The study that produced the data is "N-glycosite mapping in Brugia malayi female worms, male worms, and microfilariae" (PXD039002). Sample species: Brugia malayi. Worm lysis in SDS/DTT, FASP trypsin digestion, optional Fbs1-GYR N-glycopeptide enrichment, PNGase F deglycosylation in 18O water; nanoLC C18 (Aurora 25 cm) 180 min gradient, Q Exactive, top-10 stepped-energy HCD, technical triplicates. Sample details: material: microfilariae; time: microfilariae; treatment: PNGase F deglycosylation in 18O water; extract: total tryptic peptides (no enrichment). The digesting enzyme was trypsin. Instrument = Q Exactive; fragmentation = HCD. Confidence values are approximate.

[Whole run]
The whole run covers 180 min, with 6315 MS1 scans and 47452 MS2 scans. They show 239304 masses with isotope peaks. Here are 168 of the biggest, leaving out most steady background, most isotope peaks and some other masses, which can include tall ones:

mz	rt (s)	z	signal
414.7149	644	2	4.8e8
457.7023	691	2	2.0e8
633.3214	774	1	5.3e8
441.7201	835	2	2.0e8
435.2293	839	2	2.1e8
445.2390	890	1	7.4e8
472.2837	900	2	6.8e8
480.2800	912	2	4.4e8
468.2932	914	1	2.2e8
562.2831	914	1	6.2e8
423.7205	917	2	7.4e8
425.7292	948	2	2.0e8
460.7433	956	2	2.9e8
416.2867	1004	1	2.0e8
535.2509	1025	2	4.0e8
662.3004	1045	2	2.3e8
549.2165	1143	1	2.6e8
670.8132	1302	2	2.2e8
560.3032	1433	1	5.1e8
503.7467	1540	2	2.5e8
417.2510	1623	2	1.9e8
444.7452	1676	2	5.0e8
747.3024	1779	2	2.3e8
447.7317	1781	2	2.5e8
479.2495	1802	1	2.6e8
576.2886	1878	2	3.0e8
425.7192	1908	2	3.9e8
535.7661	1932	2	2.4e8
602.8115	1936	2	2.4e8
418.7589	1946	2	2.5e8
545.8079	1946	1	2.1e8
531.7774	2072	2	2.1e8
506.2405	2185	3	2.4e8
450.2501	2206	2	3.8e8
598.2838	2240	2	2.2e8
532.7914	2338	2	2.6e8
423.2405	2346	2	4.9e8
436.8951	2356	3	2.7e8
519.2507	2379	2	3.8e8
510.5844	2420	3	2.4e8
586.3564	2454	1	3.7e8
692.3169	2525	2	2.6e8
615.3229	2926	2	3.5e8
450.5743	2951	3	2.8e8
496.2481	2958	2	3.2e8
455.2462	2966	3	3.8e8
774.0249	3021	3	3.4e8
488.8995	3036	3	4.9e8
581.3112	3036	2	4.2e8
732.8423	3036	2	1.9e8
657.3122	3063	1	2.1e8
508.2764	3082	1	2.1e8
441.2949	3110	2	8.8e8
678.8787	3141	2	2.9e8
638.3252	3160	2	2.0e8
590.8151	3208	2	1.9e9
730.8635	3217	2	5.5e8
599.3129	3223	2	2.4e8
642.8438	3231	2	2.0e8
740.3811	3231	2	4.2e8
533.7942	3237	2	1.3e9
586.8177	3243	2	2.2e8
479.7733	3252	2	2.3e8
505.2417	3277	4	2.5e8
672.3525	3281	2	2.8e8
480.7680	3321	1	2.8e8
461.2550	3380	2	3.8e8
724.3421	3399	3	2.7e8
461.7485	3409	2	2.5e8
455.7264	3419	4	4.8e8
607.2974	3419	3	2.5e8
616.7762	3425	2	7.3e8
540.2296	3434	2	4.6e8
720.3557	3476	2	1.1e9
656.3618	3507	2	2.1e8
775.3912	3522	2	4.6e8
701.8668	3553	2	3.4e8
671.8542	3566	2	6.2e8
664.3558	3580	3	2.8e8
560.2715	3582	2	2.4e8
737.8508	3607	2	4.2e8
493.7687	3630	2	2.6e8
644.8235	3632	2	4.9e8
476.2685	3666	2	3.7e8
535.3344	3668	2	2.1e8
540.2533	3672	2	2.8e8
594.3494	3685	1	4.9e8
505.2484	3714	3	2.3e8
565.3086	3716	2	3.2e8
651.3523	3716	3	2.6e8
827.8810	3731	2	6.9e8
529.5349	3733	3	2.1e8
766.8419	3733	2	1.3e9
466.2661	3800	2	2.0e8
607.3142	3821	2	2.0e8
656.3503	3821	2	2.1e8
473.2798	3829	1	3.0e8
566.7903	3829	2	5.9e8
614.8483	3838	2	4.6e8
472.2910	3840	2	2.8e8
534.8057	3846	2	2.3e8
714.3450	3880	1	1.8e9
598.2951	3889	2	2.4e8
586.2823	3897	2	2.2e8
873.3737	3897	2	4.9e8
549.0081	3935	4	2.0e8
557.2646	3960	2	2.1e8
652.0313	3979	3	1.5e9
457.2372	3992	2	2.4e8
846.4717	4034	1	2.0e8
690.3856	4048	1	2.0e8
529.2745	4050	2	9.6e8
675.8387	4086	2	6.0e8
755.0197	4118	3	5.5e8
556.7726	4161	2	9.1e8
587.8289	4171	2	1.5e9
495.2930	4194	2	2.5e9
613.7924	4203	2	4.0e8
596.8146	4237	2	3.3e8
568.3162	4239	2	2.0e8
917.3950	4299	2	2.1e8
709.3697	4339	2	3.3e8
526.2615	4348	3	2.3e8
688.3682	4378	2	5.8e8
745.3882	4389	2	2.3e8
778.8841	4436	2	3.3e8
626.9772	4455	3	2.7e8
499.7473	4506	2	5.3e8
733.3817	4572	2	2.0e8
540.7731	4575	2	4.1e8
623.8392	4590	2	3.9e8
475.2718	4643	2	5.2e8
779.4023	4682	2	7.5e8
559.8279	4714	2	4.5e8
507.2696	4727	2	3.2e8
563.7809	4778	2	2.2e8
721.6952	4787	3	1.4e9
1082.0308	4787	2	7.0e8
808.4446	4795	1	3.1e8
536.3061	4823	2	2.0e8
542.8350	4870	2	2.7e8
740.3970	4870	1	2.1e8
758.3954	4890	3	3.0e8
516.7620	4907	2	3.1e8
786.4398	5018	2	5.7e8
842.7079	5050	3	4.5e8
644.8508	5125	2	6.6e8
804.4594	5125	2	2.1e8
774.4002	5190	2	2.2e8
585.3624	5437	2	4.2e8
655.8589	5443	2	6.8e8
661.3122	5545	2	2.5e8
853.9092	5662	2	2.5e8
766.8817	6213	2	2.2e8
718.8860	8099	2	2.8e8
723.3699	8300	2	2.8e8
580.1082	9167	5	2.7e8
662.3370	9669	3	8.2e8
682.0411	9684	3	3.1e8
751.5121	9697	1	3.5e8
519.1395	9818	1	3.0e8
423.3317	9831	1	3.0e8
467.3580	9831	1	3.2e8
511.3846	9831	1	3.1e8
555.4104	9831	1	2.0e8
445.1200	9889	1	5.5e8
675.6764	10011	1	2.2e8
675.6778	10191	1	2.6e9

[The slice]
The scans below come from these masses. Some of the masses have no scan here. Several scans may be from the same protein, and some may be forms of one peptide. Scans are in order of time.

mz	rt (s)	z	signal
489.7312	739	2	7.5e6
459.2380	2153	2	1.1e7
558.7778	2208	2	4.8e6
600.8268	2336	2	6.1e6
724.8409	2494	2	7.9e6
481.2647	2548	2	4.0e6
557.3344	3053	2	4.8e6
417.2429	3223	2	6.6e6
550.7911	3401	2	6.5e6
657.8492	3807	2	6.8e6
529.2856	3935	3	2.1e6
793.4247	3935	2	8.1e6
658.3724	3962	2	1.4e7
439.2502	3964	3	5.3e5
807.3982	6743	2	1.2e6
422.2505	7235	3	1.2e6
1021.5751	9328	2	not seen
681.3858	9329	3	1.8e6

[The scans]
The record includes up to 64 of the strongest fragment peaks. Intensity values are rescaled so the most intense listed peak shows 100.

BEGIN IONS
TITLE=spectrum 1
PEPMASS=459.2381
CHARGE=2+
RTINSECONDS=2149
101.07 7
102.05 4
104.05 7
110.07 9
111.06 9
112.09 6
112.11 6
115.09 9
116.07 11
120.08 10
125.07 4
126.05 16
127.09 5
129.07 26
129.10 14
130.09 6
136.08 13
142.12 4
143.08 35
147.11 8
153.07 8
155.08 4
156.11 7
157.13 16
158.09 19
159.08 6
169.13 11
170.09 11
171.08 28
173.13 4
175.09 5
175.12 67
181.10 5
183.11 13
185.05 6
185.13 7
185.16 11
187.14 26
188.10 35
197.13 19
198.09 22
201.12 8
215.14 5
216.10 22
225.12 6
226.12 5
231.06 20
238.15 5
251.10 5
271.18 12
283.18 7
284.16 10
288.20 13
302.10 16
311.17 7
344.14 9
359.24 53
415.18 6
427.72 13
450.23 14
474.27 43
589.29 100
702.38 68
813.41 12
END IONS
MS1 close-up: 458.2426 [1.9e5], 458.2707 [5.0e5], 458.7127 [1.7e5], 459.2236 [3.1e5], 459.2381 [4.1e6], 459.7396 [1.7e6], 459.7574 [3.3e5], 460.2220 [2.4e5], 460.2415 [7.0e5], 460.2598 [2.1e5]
Peak annotations: 175.12 y1, 288.20 y2, 359.24 y3, 474.27 y4, 589.29 y5, 702.38 y6, 216.10 b2, 158.09 y1-NH3, 271.18 y2-NH3, 198.09 b2-H2O, 311.17 b3-H2O, 188.10 a2, 450.23 parent-H2O++, 157.13 AI-CO internal, 185.13 AI internal, 187.14 TI-CO internal, 197.13 TI-H2O internal, 215.14 TI internal, 231.06 DD internal, 302.10 DDA internal, 344.14 IDD internal, 415.18 IDDA internal, 112.09 imm. R-NH3
First choice: NTIDDAIR
ID confidence: 99%
Other candidates: none close
Protein: Signal peptidase complex subunit 2 (bma-spcs-2, A0A0J9Y180)

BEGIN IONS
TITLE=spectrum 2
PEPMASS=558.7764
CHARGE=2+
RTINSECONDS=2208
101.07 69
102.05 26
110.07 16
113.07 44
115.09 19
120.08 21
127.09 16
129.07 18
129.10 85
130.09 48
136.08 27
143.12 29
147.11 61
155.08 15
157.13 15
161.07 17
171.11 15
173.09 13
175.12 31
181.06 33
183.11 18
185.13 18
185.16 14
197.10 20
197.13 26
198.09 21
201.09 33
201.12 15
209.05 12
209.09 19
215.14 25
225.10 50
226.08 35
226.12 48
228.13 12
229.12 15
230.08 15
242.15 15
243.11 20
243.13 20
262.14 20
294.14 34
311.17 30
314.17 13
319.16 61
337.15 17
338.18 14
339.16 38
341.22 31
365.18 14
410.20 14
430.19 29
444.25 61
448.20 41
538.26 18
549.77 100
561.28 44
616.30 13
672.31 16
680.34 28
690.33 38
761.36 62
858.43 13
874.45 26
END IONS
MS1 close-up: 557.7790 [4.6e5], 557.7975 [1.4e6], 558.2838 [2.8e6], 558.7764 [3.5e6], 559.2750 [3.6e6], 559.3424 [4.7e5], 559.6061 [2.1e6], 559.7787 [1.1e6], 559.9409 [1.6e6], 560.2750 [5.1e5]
Peak annotations: 147.11 y1, 262.14 y2, 319.16 y3, 448.20 y4, 561.28 y5, 690.33 y6, 761.36 y7, 874.45 y8, 243.11 b2, 129.10 y1-H2O, 130.09 y1-NH3, 430.19 y4-H2O, 672.31 y6-H2O, 225.10 b2-H2O, 226.08 b2-NH3, 338.18 b3-H2O, 339.16 b3-NH3, 410.20 b4-NH3, 538.26 b5-H2O, 101.07 a1, 549.77 parent-H2O++, 157.13 LA-CO internal, 173.09 AE-CO internal, 185.13 LA internal, 201.09 AE internal, 215.14 EI-CO internal, 228.13 NL internal, 243.13 EI internal, 314.17 LAE internal, 102.05 imm. E
First choice: QNLAEIEGDK
ID confidence: 90%
Other candidates: none close
Protein: Mitochondrial proton/calcium exchanger protein (bma-letm-1, A0A0H5S117)

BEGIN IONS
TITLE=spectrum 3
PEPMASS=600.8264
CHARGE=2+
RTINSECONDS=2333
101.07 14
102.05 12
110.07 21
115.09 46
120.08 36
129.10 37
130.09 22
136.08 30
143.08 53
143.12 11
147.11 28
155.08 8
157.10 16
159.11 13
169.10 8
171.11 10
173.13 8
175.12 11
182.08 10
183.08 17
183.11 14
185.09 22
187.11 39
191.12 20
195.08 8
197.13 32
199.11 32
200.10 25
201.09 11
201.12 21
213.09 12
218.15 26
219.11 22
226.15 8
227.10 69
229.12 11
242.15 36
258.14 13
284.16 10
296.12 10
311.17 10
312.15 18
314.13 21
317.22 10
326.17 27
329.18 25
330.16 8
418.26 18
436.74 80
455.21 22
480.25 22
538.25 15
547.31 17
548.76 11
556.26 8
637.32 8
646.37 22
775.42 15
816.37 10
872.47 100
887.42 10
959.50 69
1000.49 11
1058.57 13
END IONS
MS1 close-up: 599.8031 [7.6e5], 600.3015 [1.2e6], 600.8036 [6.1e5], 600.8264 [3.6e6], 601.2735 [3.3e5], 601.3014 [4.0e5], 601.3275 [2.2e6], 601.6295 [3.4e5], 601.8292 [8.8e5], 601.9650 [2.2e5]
Peak annotations: 147.11 y1, 218.15 y2, 317.22 y3, 418.26 y4, 547.31 y5, 646.37 y6, 775.42 y7, 872.47 y8, 436.74 y8++, 959.50 y9, 480.25 y9++, 1058.57 y10, 143.08 b2, 242.15 b3, 329.18 b4, 129.10 y1-H2O, 130.09 y1-NH3, 201.12 y2-NH3, 311.17 b4-H2O, 115.09 a2, 143.12 AV-CO internal, 157.10 SP-CO internal, 159.11 VS-CO internal, 169.10 VS-H2O internal, 171.11 AV internal, 185.09 SP internal, 187.11 VS internal, 199.11 PE-CO internal, 227.10 PE internal, 229.12 EV internal, 258.14 AVS internal, 284.16 VSP internal, 296.12 SPE-H2O internal, 312.15 VET-H2O internal, 314.13 SPE internal, 326.17 PEV internal, 330.16 VET internal, 455.21 PEVE internal, 556.26 PEVET internal, 102.05 imm. E
First choice: AAVSPEVETVAK
ID confidence: 99%
Other candidates: none close
Protein: Mitochondrial proton/calcium exchanger protein (bma-letm-1, A0A0H5S117)

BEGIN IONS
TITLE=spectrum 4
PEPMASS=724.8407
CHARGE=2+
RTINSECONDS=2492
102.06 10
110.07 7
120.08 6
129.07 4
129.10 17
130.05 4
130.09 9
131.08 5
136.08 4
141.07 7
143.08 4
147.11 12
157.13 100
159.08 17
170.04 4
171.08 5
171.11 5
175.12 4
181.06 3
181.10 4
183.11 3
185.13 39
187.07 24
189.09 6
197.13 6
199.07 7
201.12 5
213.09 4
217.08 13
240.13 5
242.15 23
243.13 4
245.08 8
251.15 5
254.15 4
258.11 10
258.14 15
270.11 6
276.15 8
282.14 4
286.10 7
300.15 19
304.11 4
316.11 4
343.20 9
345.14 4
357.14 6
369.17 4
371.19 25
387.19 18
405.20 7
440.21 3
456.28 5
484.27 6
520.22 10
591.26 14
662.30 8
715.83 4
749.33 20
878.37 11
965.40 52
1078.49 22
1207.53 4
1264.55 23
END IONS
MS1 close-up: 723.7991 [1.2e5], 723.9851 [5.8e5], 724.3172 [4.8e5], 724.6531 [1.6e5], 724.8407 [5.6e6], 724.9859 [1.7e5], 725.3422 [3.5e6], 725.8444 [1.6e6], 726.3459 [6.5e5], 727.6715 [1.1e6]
Peak annotations: 147.11 y1, 276.15 y2, 405.20 y3, 520.22 y4, 591.26 y5, 662.30 y6, 749.33 y7, 878.37 y8, 965.40 y9, 1078.49 y10, 1207.53 y11, 1264.55 y12, 185.13 b2, 242.15 b3, 371.19 b4, 484.27 b5, 129.10 y1-H2O, 130.09 y1-NH3, 258.14 y2-H2O, 387.19 y3-H2O, 157.13 a2, 343.20 a4, 456.28 a5, 715.83 parent-H2O++, 131.08 SA-CO internal, 141.07 SA-H2O internal, 143.08 AA internal, 159.08 SA internal, 171.11 IG internal, 183.11 IS-H2O internal, 187.07 GE internal, 189.09 SE-CO internal, 199.07 SE-H2O internal, 201.12 IS internal, 217.08 SE internal, 243.13 EI internal, 245.08 DE internal, 258.11 AAD internal, 282.14 IGE-H2O internal, 286.10 SES-H2O internal, 300.15 IGE internal, 304.11 SES internal, 316.11 ADE internal, 345.14 SAAD internal, 102.06 imm. E
First choice: AIGEISESAADEEK
ID confidence: 99%
Other candidates: none close
Protein: Mitochondrial proton/calcium exchanger protein (bma-letm-1, A0A0H5S117)

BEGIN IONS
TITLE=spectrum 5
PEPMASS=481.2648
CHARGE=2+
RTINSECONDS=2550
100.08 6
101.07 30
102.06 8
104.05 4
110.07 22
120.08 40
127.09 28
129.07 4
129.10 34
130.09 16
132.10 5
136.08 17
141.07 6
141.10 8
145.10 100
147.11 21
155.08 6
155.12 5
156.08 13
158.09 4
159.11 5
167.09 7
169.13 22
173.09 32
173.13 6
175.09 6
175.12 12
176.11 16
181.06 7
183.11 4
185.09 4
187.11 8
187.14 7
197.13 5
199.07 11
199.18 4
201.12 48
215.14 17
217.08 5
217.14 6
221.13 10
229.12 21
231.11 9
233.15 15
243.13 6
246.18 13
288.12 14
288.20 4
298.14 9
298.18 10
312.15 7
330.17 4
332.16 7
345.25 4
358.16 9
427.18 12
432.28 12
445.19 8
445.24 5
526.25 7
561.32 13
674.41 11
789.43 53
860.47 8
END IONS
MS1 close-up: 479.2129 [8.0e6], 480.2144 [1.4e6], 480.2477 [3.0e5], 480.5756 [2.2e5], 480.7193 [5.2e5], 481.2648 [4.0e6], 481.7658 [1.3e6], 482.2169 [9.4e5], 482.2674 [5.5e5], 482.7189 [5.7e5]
Peak annotations: 147.11 y1, 246.18 y2, 345.25 y3, 432.28 y4, 561.32 y5, 674.41 y6, 789.43 y7, 860.47 y8, 173.09 b2, 288.12 b3, 129.10 y1-H2O, 130.09 y1-NH3, 155.08 b2-H2O, 145.10 a2, 312.15 IES-H2O internal, 330.17 IES internal, 358.16 DIE internal, 445.19 DIES internal, 102.06 imm. E
First choice: TADIESVVK
ID confidence: 99%
Other candidates: none close
Protein: Actin-related protein 2/3 complex subunit 5 (Bm5034, A0A0K0JH90)

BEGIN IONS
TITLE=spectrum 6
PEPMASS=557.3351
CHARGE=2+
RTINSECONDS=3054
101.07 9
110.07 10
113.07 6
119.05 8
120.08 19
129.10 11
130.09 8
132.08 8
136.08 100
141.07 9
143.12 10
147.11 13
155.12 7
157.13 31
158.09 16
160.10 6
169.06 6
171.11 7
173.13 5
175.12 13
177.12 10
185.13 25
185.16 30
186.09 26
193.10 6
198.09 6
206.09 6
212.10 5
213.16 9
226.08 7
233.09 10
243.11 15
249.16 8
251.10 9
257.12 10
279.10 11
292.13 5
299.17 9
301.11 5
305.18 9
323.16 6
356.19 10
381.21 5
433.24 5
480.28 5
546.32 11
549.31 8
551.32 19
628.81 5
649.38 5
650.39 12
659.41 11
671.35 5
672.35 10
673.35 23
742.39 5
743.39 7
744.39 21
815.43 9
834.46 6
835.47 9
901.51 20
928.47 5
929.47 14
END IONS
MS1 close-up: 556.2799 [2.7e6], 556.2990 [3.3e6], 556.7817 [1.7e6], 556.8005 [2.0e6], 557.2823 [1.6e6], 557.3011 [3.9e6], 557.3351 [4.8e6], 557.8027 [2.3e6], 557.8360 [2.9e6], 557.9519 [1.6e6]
Peak annotations: 147.11 y1, 305.18 y3, 433.24 y4, 546.32 y5, 659.41 y6, 901.51 y8, 213.16 b2, 129.10 y1-H2O, 130.09 y1-NH3, 551.32 b5-NH3, 185.16 a2, 101.07 imm. Q
First choice: LVNQLLQSAK
ID confidence: 99%
Other candidates: none close
Protein: Actin-related protein 2/3 complex subunit 5 (Bm5034, A0A0K0JH90)

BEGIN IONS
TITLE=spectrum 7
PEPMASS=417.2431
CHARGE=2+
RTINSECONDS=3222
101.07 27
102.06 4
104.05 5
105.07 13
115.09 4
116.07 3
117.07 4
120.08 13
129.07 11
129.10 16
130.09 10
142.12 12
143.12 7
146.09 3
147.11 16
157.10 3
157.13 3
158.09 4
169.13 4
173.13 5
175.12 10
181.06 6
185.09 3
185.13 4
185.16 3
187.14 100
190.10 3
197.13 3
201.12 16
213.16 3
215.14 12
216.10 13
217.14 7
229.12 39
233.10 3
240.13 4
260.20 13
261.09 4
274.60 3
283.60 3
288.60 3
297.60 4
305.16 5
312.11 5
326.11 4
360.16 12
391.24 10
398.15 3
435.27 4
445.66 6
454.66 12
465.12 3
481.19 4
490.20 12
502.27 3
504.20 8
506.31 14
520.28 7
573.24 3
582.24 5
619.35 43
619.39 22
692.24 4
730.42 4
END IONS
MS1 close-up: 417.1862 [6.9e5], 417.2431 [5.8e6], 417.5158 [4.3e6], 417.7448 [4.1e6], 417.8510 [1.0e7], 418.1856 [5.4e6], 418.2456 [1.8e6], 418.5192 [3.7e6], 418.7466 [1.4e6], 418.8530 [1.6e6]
Peak annotations: 147.11 y1, 260.20 y2, 391.24 y3, 520.28 y4, 619.35 y5, 215.14 b2, 129.10 y1-H2O, 130.09 y1-NH3, 502.27 y4-H2O, 197.13 b2-H2O, 187.14 a2, 360.16 VEM internal, 102.06 imm. E, 104.05 imm. M
First choice: TIVEMLK
ID confidence: 99%
Other candidates: none close
Protein: Mitochondrial proton/calcium exchanger protein (bma-letm-1, A0A0H5S117)

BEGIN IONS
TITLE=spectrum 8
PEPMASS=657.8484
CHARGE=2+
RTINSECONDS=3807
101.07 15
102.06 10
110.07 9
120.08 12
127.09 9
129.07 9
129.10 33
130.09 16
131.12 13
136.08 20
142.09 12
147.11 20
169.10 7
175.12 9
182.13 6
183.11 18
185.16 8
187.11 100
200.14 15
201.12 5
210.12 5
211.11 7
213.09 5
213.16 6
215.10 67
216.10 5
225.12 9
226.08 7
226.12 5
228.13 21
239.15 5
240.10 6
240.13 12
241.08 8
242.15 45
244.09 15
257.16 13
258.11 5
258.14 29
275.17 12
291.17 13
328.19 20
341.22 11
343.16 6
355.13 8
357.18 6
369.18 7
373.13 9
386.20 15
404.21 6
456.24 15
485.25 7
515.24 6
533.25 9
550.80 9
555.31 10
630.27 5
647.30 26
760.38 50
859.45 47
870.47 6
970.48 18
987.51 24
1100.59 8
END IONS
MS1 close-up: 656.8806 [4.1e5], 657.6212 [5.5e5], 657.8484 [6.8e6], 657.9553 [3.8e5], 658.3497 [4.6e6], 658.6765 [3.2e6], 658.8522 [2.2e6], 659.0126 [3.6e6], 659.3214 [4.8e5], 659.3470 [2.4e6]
Peak annotations: 147.11 y1, 275.17 y2, 404.21 y3, 533.25 y4, 647.30 y5, 760.38 y6, 859.45 y7, 987.51 y8, 1100.59 y9, 550.80 y9++, 215.10 b2, 328.19 b3, 456.24 b4, 555.31 b5, 129.10 y1-H2O, 130.09 y1-NH3, 257.16 y2-H2O, 258.14 y2-NH3, 386.20 y3-H2O, 515.24 y4-H2O, 630.27 y5-NH3, 970.48 y8-NH3, 485.25 y8-H2O++, 187.11 a2, 185.16 VI-CO internal, 200.14 QV-CO internal, 213.16 VI internal, 216.10 NE-CO internal, 226.08 NE-H2O internal, 228.13 QV internal, 240.10 EQ-H2O internal, 242.15 IQ internal, 244.09 NE internal, 258.11 EQ internal, 341.22 VIQ internal, 357.18 LNE internal, 373.13 NEE internal, 101.07 imm. Q, 102.06 imm. E
First choice: DVIQVLNEEQK
ID confidence: 99%
Other candidates: none close
Protein: Signal recognition particle subunit SRP68 (bma-srpa-68, A0A0K0JEK5)

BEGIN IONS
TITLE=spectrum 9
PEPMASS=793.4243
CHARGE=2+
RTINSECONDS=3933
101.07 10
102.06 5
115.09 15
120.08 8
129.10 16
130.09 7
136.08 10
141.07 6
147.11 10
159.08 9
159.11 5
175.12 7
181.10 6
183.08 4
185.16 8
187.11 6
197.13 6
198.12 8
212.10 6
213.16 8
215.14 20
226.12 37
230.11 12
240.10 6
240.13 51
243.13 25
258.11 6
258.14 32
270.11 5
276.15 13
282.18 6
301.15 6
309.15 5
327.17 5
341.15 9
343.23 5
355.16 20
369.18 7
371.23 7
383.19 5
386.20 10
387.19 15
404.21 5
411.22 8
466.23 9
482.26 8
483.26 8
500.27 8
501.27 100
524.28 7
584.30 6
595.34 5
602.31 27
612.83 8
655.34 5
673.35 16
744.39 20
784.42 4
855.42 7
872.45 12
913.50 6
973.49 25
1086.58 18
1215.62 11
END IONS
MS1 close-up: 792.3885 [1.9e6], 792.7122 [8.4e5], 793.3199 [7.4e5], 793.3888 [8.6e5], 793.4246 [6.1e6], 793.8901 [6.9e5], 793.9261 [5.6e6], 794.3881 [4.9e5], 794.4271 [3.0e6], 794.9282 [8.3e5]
Peak annotations: 147.11 y1, 276.15 y2, 404.21 y3, 501.27 y4, 602.31 y5, 673.35 y6, 744.39 y7, 872.45 y8, 973.49 y9, 1086.58 y10, 1215.62 y11, 159.08 b2, 258.14 b3, 371.23 b4, 500.27 b5, 913.50 b9, 129.10 y1-H2O, 130.09 y1-NH3, 386.20 y3-H2O, 387.19 y3-NH3, 483.26 y4-H2O, 584.30 y5-H2O, 655.34 y6-H2O, 855.42 y8-NH3, 141.07 b2-H2O, 240.13 b3-H2O, 482.26 b5-H2O, 595.34 b6-H2O, 343.23 a4, 784.42 parent-H2O++, 159.11 SV-CO internal, 185.16 VL-CO internal, 187.11 SV internal, 197.13 LT-H2O internal, 198.12 PQ-CO internal, 212.10 TQ-H2O internal, 213.16 VL internal, 215.14 LT internal, 226.12 PQ internal, 230.11 TQ internal, 240.10 QE-H2O internal, 243.13 LE internal, 258.11 QE internal, 301.15 TQA internal, 309.15 TPQ-H2O internal, 327.17 TPQ internal, 355.16 PQE internal, 101.07 imm. Q, 102.06 imm. E
First choice: ASVLELTQAATPQEK
ID confidence: 99%
Other candidates: none close
Protein: Mitochondrial proton/calcium exchanger protein (bma-letm-1, A0A0H5S117)

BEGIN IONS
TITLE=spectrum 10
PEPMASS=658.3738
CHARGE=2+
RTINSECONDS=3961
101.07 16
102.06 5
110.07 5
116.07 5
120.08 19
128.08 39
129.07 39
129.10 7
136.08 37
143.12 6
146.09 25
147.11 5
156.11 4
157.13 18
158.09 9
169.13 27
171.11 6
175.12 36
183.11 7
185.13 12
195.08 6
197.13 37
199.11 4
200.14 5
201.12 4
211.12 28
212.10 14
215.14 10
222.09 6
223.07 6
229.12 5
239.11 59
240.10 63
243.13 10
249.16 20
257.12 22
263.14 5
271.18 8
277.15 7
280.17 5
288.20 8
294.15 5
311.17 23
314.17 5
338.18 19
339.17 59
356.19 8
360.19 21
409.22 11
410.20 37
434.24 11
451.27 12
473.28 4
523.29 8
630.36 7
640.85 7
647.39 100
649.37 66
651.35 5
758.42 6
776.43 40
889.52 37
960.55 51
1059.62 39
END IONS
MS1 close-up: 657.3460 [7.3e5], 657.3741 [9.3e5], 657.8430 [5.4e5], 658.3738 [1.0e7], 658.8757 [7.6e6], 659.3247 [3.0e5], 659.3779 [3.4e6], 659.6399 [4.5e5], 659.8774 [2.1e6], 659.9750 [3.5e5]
Peak annotations: 175.12 y1, 288.20 y2, 451.27 y3, 647.39 y5, 776.43 y6, 889.52 y7, 960.55 y8, 1059.62 y9, 257.12 b2, 356.19 b3, 158.09 y1-NH3, 271.18 y2-NH3, 434.24 y3-NH3, 630.36 y5-NH3, 758.42 y6-H2O, 239.11 b2-H2O, 240.10 b2-NH3, 338.18 b3-H2O, 339.17 b3-NH3, 409.22 b4-H2O, 410.20 b4-NH3, 523.29 b5-NH3, 651.35 b6-H2O, 101.07 a1, 649.37 parent-H2O++, 143.12 VA-CO internal, 157.13 AL-CO internal, 169.13 PV-CO internal, 171.11 VA internal, 185.13 AL internal, 197.13 PV internal, 215.14 LE-CO internal, 243.13 LE internal, 249.16 YI-CO internal, 263.14 VY internal, 277.15 YI internal, 314.17 ALE internal, 360.19 PVY internal, 473.28 PVYI internal, 102.06 imm. E, 136.08 imm. Y
First choice: QQVALEPVYIR
ID confidence: 99%
Other candidates: none close
Protein: Mitochondrial proton/calcium exchanger protein (bma-letm-1, A0A0H5S117)

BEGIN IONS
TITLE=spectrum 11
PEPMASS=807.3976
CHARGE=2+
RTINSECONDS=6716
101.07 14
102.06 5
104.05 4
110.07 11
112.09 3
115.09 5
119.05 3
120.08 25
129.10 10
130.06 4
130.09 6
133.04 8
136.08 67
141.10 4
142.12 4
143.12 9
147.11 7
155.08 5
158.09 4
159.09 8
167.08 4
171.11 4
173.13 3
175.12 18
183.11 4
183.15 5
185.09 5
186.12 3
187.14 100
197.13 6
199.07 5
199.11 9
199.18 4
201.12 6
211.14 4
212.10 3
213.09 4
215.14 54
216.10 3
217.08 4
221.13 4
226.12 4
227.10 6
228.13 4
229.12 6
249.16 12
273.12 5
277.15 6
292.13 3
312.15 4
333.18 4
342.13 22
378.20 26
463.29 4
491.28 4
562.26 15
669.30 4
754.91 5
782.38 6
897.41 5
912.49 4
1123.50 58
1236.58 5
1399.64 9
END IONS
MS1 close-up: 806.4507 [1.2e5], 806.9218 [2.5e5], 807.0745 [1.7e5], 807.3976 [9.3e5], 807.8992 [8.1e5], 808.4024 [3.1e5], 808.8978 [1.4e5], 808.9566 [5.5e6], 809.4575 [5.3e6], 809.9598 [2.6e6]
Peak annotations: 175.12 y1, 669.30 y5, 782.38 y6, 897.41 y7, 1123.50 y9, 562.26 y9++, 1236.58 y10, 1399.64 y11, 215.14 b2, 378.20 b3, 491.28 b4, 158.09 y1-NH3, 273.12 y2-NH3, 197.13 b2-H2O, 187.14 a2, 463.29 a4, 183.15 LP-CO internal, 199.11 PE-CO internal, 201.12 DI-CO internal, 211.14 LP internal, 227.10 PE internal, 229.12 DI internal, 249.16 IY-CO internal, 277.15 IY internal, 342.13 PED internal, 102.06 imm. E, 104.05 imm. M, 112.09 imm. R-NH3, 120.08 imm. F, 136.08 imm. Y
First choice: TIYLPEDITFMDR
ID confidence: 99%
Other candidates: none close
Protein: Mitochondrial proton/calcium exchanger protein (bma-letm-1, A0A0H5S117)

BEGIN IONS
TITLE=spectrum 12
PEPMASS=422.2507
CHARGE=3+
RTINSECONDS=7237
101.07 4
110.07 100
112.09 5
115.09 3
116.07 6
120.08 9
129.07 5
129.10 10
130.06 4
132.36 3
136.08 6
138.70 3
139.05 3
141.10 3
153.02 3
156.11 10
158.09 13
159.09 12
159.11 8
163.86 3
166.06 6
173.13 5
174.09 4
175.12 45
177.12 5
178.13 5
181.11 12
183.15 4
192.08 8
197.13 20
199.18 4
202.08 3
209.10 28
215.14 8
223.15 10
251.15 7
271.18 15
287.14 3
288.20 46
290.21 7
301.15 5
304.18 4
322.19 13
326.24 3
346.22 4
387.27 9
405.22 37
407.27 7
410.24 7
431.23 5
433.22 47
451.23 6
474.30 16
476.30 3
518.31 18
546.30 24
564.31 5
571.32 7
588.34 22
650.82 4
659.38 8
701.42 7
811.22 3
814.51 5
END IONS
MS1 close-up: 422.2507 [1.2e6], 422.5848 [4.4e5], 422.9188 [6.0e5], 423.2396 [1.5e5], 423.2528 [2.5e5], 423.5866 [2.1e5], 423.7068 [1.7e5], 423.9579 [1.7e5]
Peak annotations: 175.12 y1, 288.20 y2, 387.27 y3, 474.30 y4, 588.34 y5, 701.42 y6, 814.51 y7, 451.23 b4, 564.31 b5, 158.09 y1-NH3, 271.18 y2-NH3, 571.32 y5-NH3, 433.22 b4-H2O, 546.30 b5-H2O, 659.38 b6-H2O, 215.14 a2, 174.09 NS-CO internal, 181.11 AH-CO internal, 202.08 NS internal, 209.10 AH internal, 223.15 HI-CO internal, 251.15 HI internal, 301.15 NSV internal, 322.19 LAH internal, 110.07 imm. H, 112.09 imm. R-NH3
First choice: ELAHIINSVLR
ID confidence: 99%
Other candidates: none close
Protein: Signal peptidase complex subunit 2 (bma-spcs-2, A0A0J9Y180)

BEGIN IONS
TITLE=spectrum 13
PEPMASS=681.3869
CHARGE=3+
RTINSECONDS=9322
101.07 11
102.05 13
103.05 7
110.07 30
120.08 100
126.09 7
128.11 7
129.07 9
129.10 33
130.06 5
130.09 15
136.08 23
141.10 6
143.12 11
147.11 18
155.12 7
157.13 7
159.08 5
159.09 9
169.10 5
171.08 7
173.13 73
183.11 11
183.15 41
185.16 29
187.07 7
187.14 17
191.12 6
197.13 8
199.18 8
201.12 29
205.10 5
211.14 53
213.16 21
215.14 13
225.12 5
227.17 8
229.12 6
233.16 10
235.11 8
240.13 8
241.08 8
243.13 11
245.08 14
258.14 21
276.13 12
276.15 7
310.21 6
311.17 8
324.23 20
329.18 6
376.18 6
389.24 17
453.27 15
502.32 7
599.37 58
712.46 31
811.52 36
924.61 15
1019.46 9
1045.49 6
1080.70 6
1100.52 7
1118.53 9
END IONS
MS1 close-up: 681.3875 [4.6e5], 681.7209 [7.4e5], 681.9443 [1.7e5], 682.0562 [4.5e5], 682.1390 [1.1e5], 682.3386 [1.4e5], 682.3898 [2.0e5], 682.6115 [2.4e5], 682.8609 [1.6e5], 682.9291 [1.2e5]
Peak annotations: 147.11 y1, 276.15 y2, 389.24 y3, 502.32 y4, 599.37 y5, 712.46 y6, 811.52 y7, 924.61 y8, 1080.70 y10, 201.12 b2, 258.14 b3, 329.18 b4, 1019.46 b10, 1118.53 b11, 129.10 y1-H2O, 130.09 y1-NH3, 183.11 b2-H2O, 240.13 b3-H2O, 311.17 b4-H2O, 1100.52 b11-H2O, 173.13 a2, 101.07 GA-CO internal, 129.07 GA internal, 159.08 EG-CO internal, 183.15 LP-CO internal, 185.16 VI-CO internal, 187.07 EG internal, 199.18 LL-CO internal, 211.14 LP internal, 213.16 VI internal, 215.14 LE-CO internal, 225.12 LE-H2O internal, 227.17 LL internal, 229.12 ID internal, 243.13 LE internal, 245.08 DE internal, 276.13 GAF internal, 310.21 VLP internal, 324.23 LPL internal, 376.18 FID internal, 453.27 PLLE internal, 102.05 imm. E, 120.08 imm. F
First choice: SIGAFIDEEGVIVLPLLEK
ID confidence: 99%
Other candidates: none close
Protein: Signal peptidase complex subunit 2 (bma-spcs-2, A0A0J9Y180)

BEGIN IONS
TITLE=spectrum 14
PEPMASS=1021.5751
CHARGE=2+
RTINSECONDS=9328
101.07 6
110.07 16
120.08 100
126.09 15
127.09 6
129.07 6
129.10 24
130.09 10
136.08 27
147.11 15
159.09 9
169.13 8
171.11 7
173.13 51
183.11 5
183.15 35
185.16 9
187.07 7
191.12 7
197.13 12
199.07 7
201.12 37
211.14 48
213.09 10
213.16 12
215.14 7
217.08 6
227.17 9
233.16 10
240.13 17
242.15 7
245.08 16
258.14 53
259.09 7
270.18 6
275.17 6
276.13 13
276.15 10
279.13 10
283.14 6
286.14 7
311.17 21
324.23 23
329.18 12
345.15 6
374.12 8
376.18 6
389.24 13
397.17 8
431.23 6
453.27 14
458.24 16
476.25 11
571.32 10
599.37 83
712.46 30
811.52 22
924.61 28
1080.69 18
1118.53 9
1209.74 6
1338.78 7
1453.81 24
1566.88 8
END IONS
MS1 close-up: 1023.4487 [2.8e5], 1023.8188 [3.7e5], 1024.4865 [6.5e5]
Same neutral mass as scan 13, at another charge and at about the same time. The peaks in common include scan 13's y1, y2, y3, y5, y6, y7, y8 and y10.
Peak annotations: 147.11 y1, 276.15 y2, 389.24 y3, 599.37 y5, 712.46 y6, 811.52 y7, 924.61 y8, 1080.69 y10, 1209.74 y11, 1338.78 y12, 1453.81 y13, 1566.88 y14, 201.12 b2, 258.14 b3, 329.18 b4, 476.25 b5, 1118.53 b11, 129.10 y1-H2O, 130.09 y1-NH3, 183.11 b2-H2O, 240.13 b3-H2O, 311.17 b4-H2O, 458.24 b5-H2O, 571.32 b6-H2O, 173.13 a2, 101.07 GA-CO internal, 129.07 GA internal, 171.11 IG internal, 183.15 LP-CO internal, 185.16 VI-CO internal, 187.07 EG internal, 211.14 LP internal, 213.16 VI internal, 217.08 DE-CO internal, 227.17 LL internal, 242.15 IGA internal, 245.08 DE internal, 259.09 EE internal, 270.18 GVI internal, 276.13 GAF internal, 286.14 EGV internal, 324.23 LPL internal, 374.12 DEE internal, 376.18 FID internal, 453.27 PLLE internal, 120.08 imm. F
First choice: SIGAFIDEEGVIVLPLLEK
ID confidence: 99%
Other candidates: none close
Protein: Signal peptidase complex subunit 2 (bma-spcs-2, A0A0J9Y180)

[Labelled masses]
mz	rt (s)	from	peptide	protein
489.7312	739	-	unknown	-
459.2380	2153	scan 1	NTIDDAIR	bma-spcs-2
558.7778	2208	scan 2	QNLAEIEGDK	bma-letm-1
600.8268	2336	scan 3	AAVSPEVETVAK	bma-letm-1
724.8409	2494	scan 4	AIGEISESAADEEK	bma-letm-1
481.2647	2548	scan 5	TADIESVVK	Actin-related protein 2/3 complex subunit 5 (A0A0K0JH90)
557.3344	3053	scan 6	LVNQLLQSAK	Actin-related protein 2/3 complex subunit 5 (A0A0K0JH90)
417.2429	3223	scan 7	TIVEMLK	bma-letm-1
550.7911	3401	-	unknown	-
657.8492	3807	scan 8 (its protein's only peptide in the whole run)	DVIQVLNEEQK	bma-srpa-68 (rests on one peptide)
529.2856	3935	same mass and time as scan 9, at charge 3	ASVLELTQAATPQEK	bma-letm-1
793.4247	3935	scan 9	ASVLELTQAATPQEK	bma-letm-1
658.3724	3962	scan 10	QQVALEPVYIR	bma-letm-1
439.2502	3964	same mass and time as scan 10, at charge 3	QQVALEPVYIR	bma-letm-1
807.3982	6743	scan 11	TIYLPEDITFMDR	bma-letm-1
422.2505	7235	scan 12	ELAHIINSVLR	bma-spcs-2
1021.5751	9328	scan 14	SIGAFIDEEGVIVLPLLEK	bma-spcs-2
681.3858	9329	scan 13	SIGAFIDEEGVIVLPLLEK	bma-spcs-2

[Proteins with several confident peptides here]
- Scans 1, 12, 13 and 14: 3 peptides of Signal peptidase complex subunit 2 (bma-spcs-2, A0A0J9Y180). These scans cover residues 35-42 and 168-197 of its 200 residues.
- Scans 2, 3, 4, 7, 9, 10 and 11: 7 peptides of Mitochondrial proton/calcium exchanger protein (bma-letm-1, A0A0H5S117). These scans cover residues 84-94, 369-381, 399-408, 456-467, 478-492, 584-597 and 670-676 of its 751 residues.
- Scans 5 and 6: 2 peptides of Actin-related protein 2/3 complex subunit 5 (Bm5034, A0A0K0JH90). These scans cover residues 40-49 and 87-95 of its 151 residues.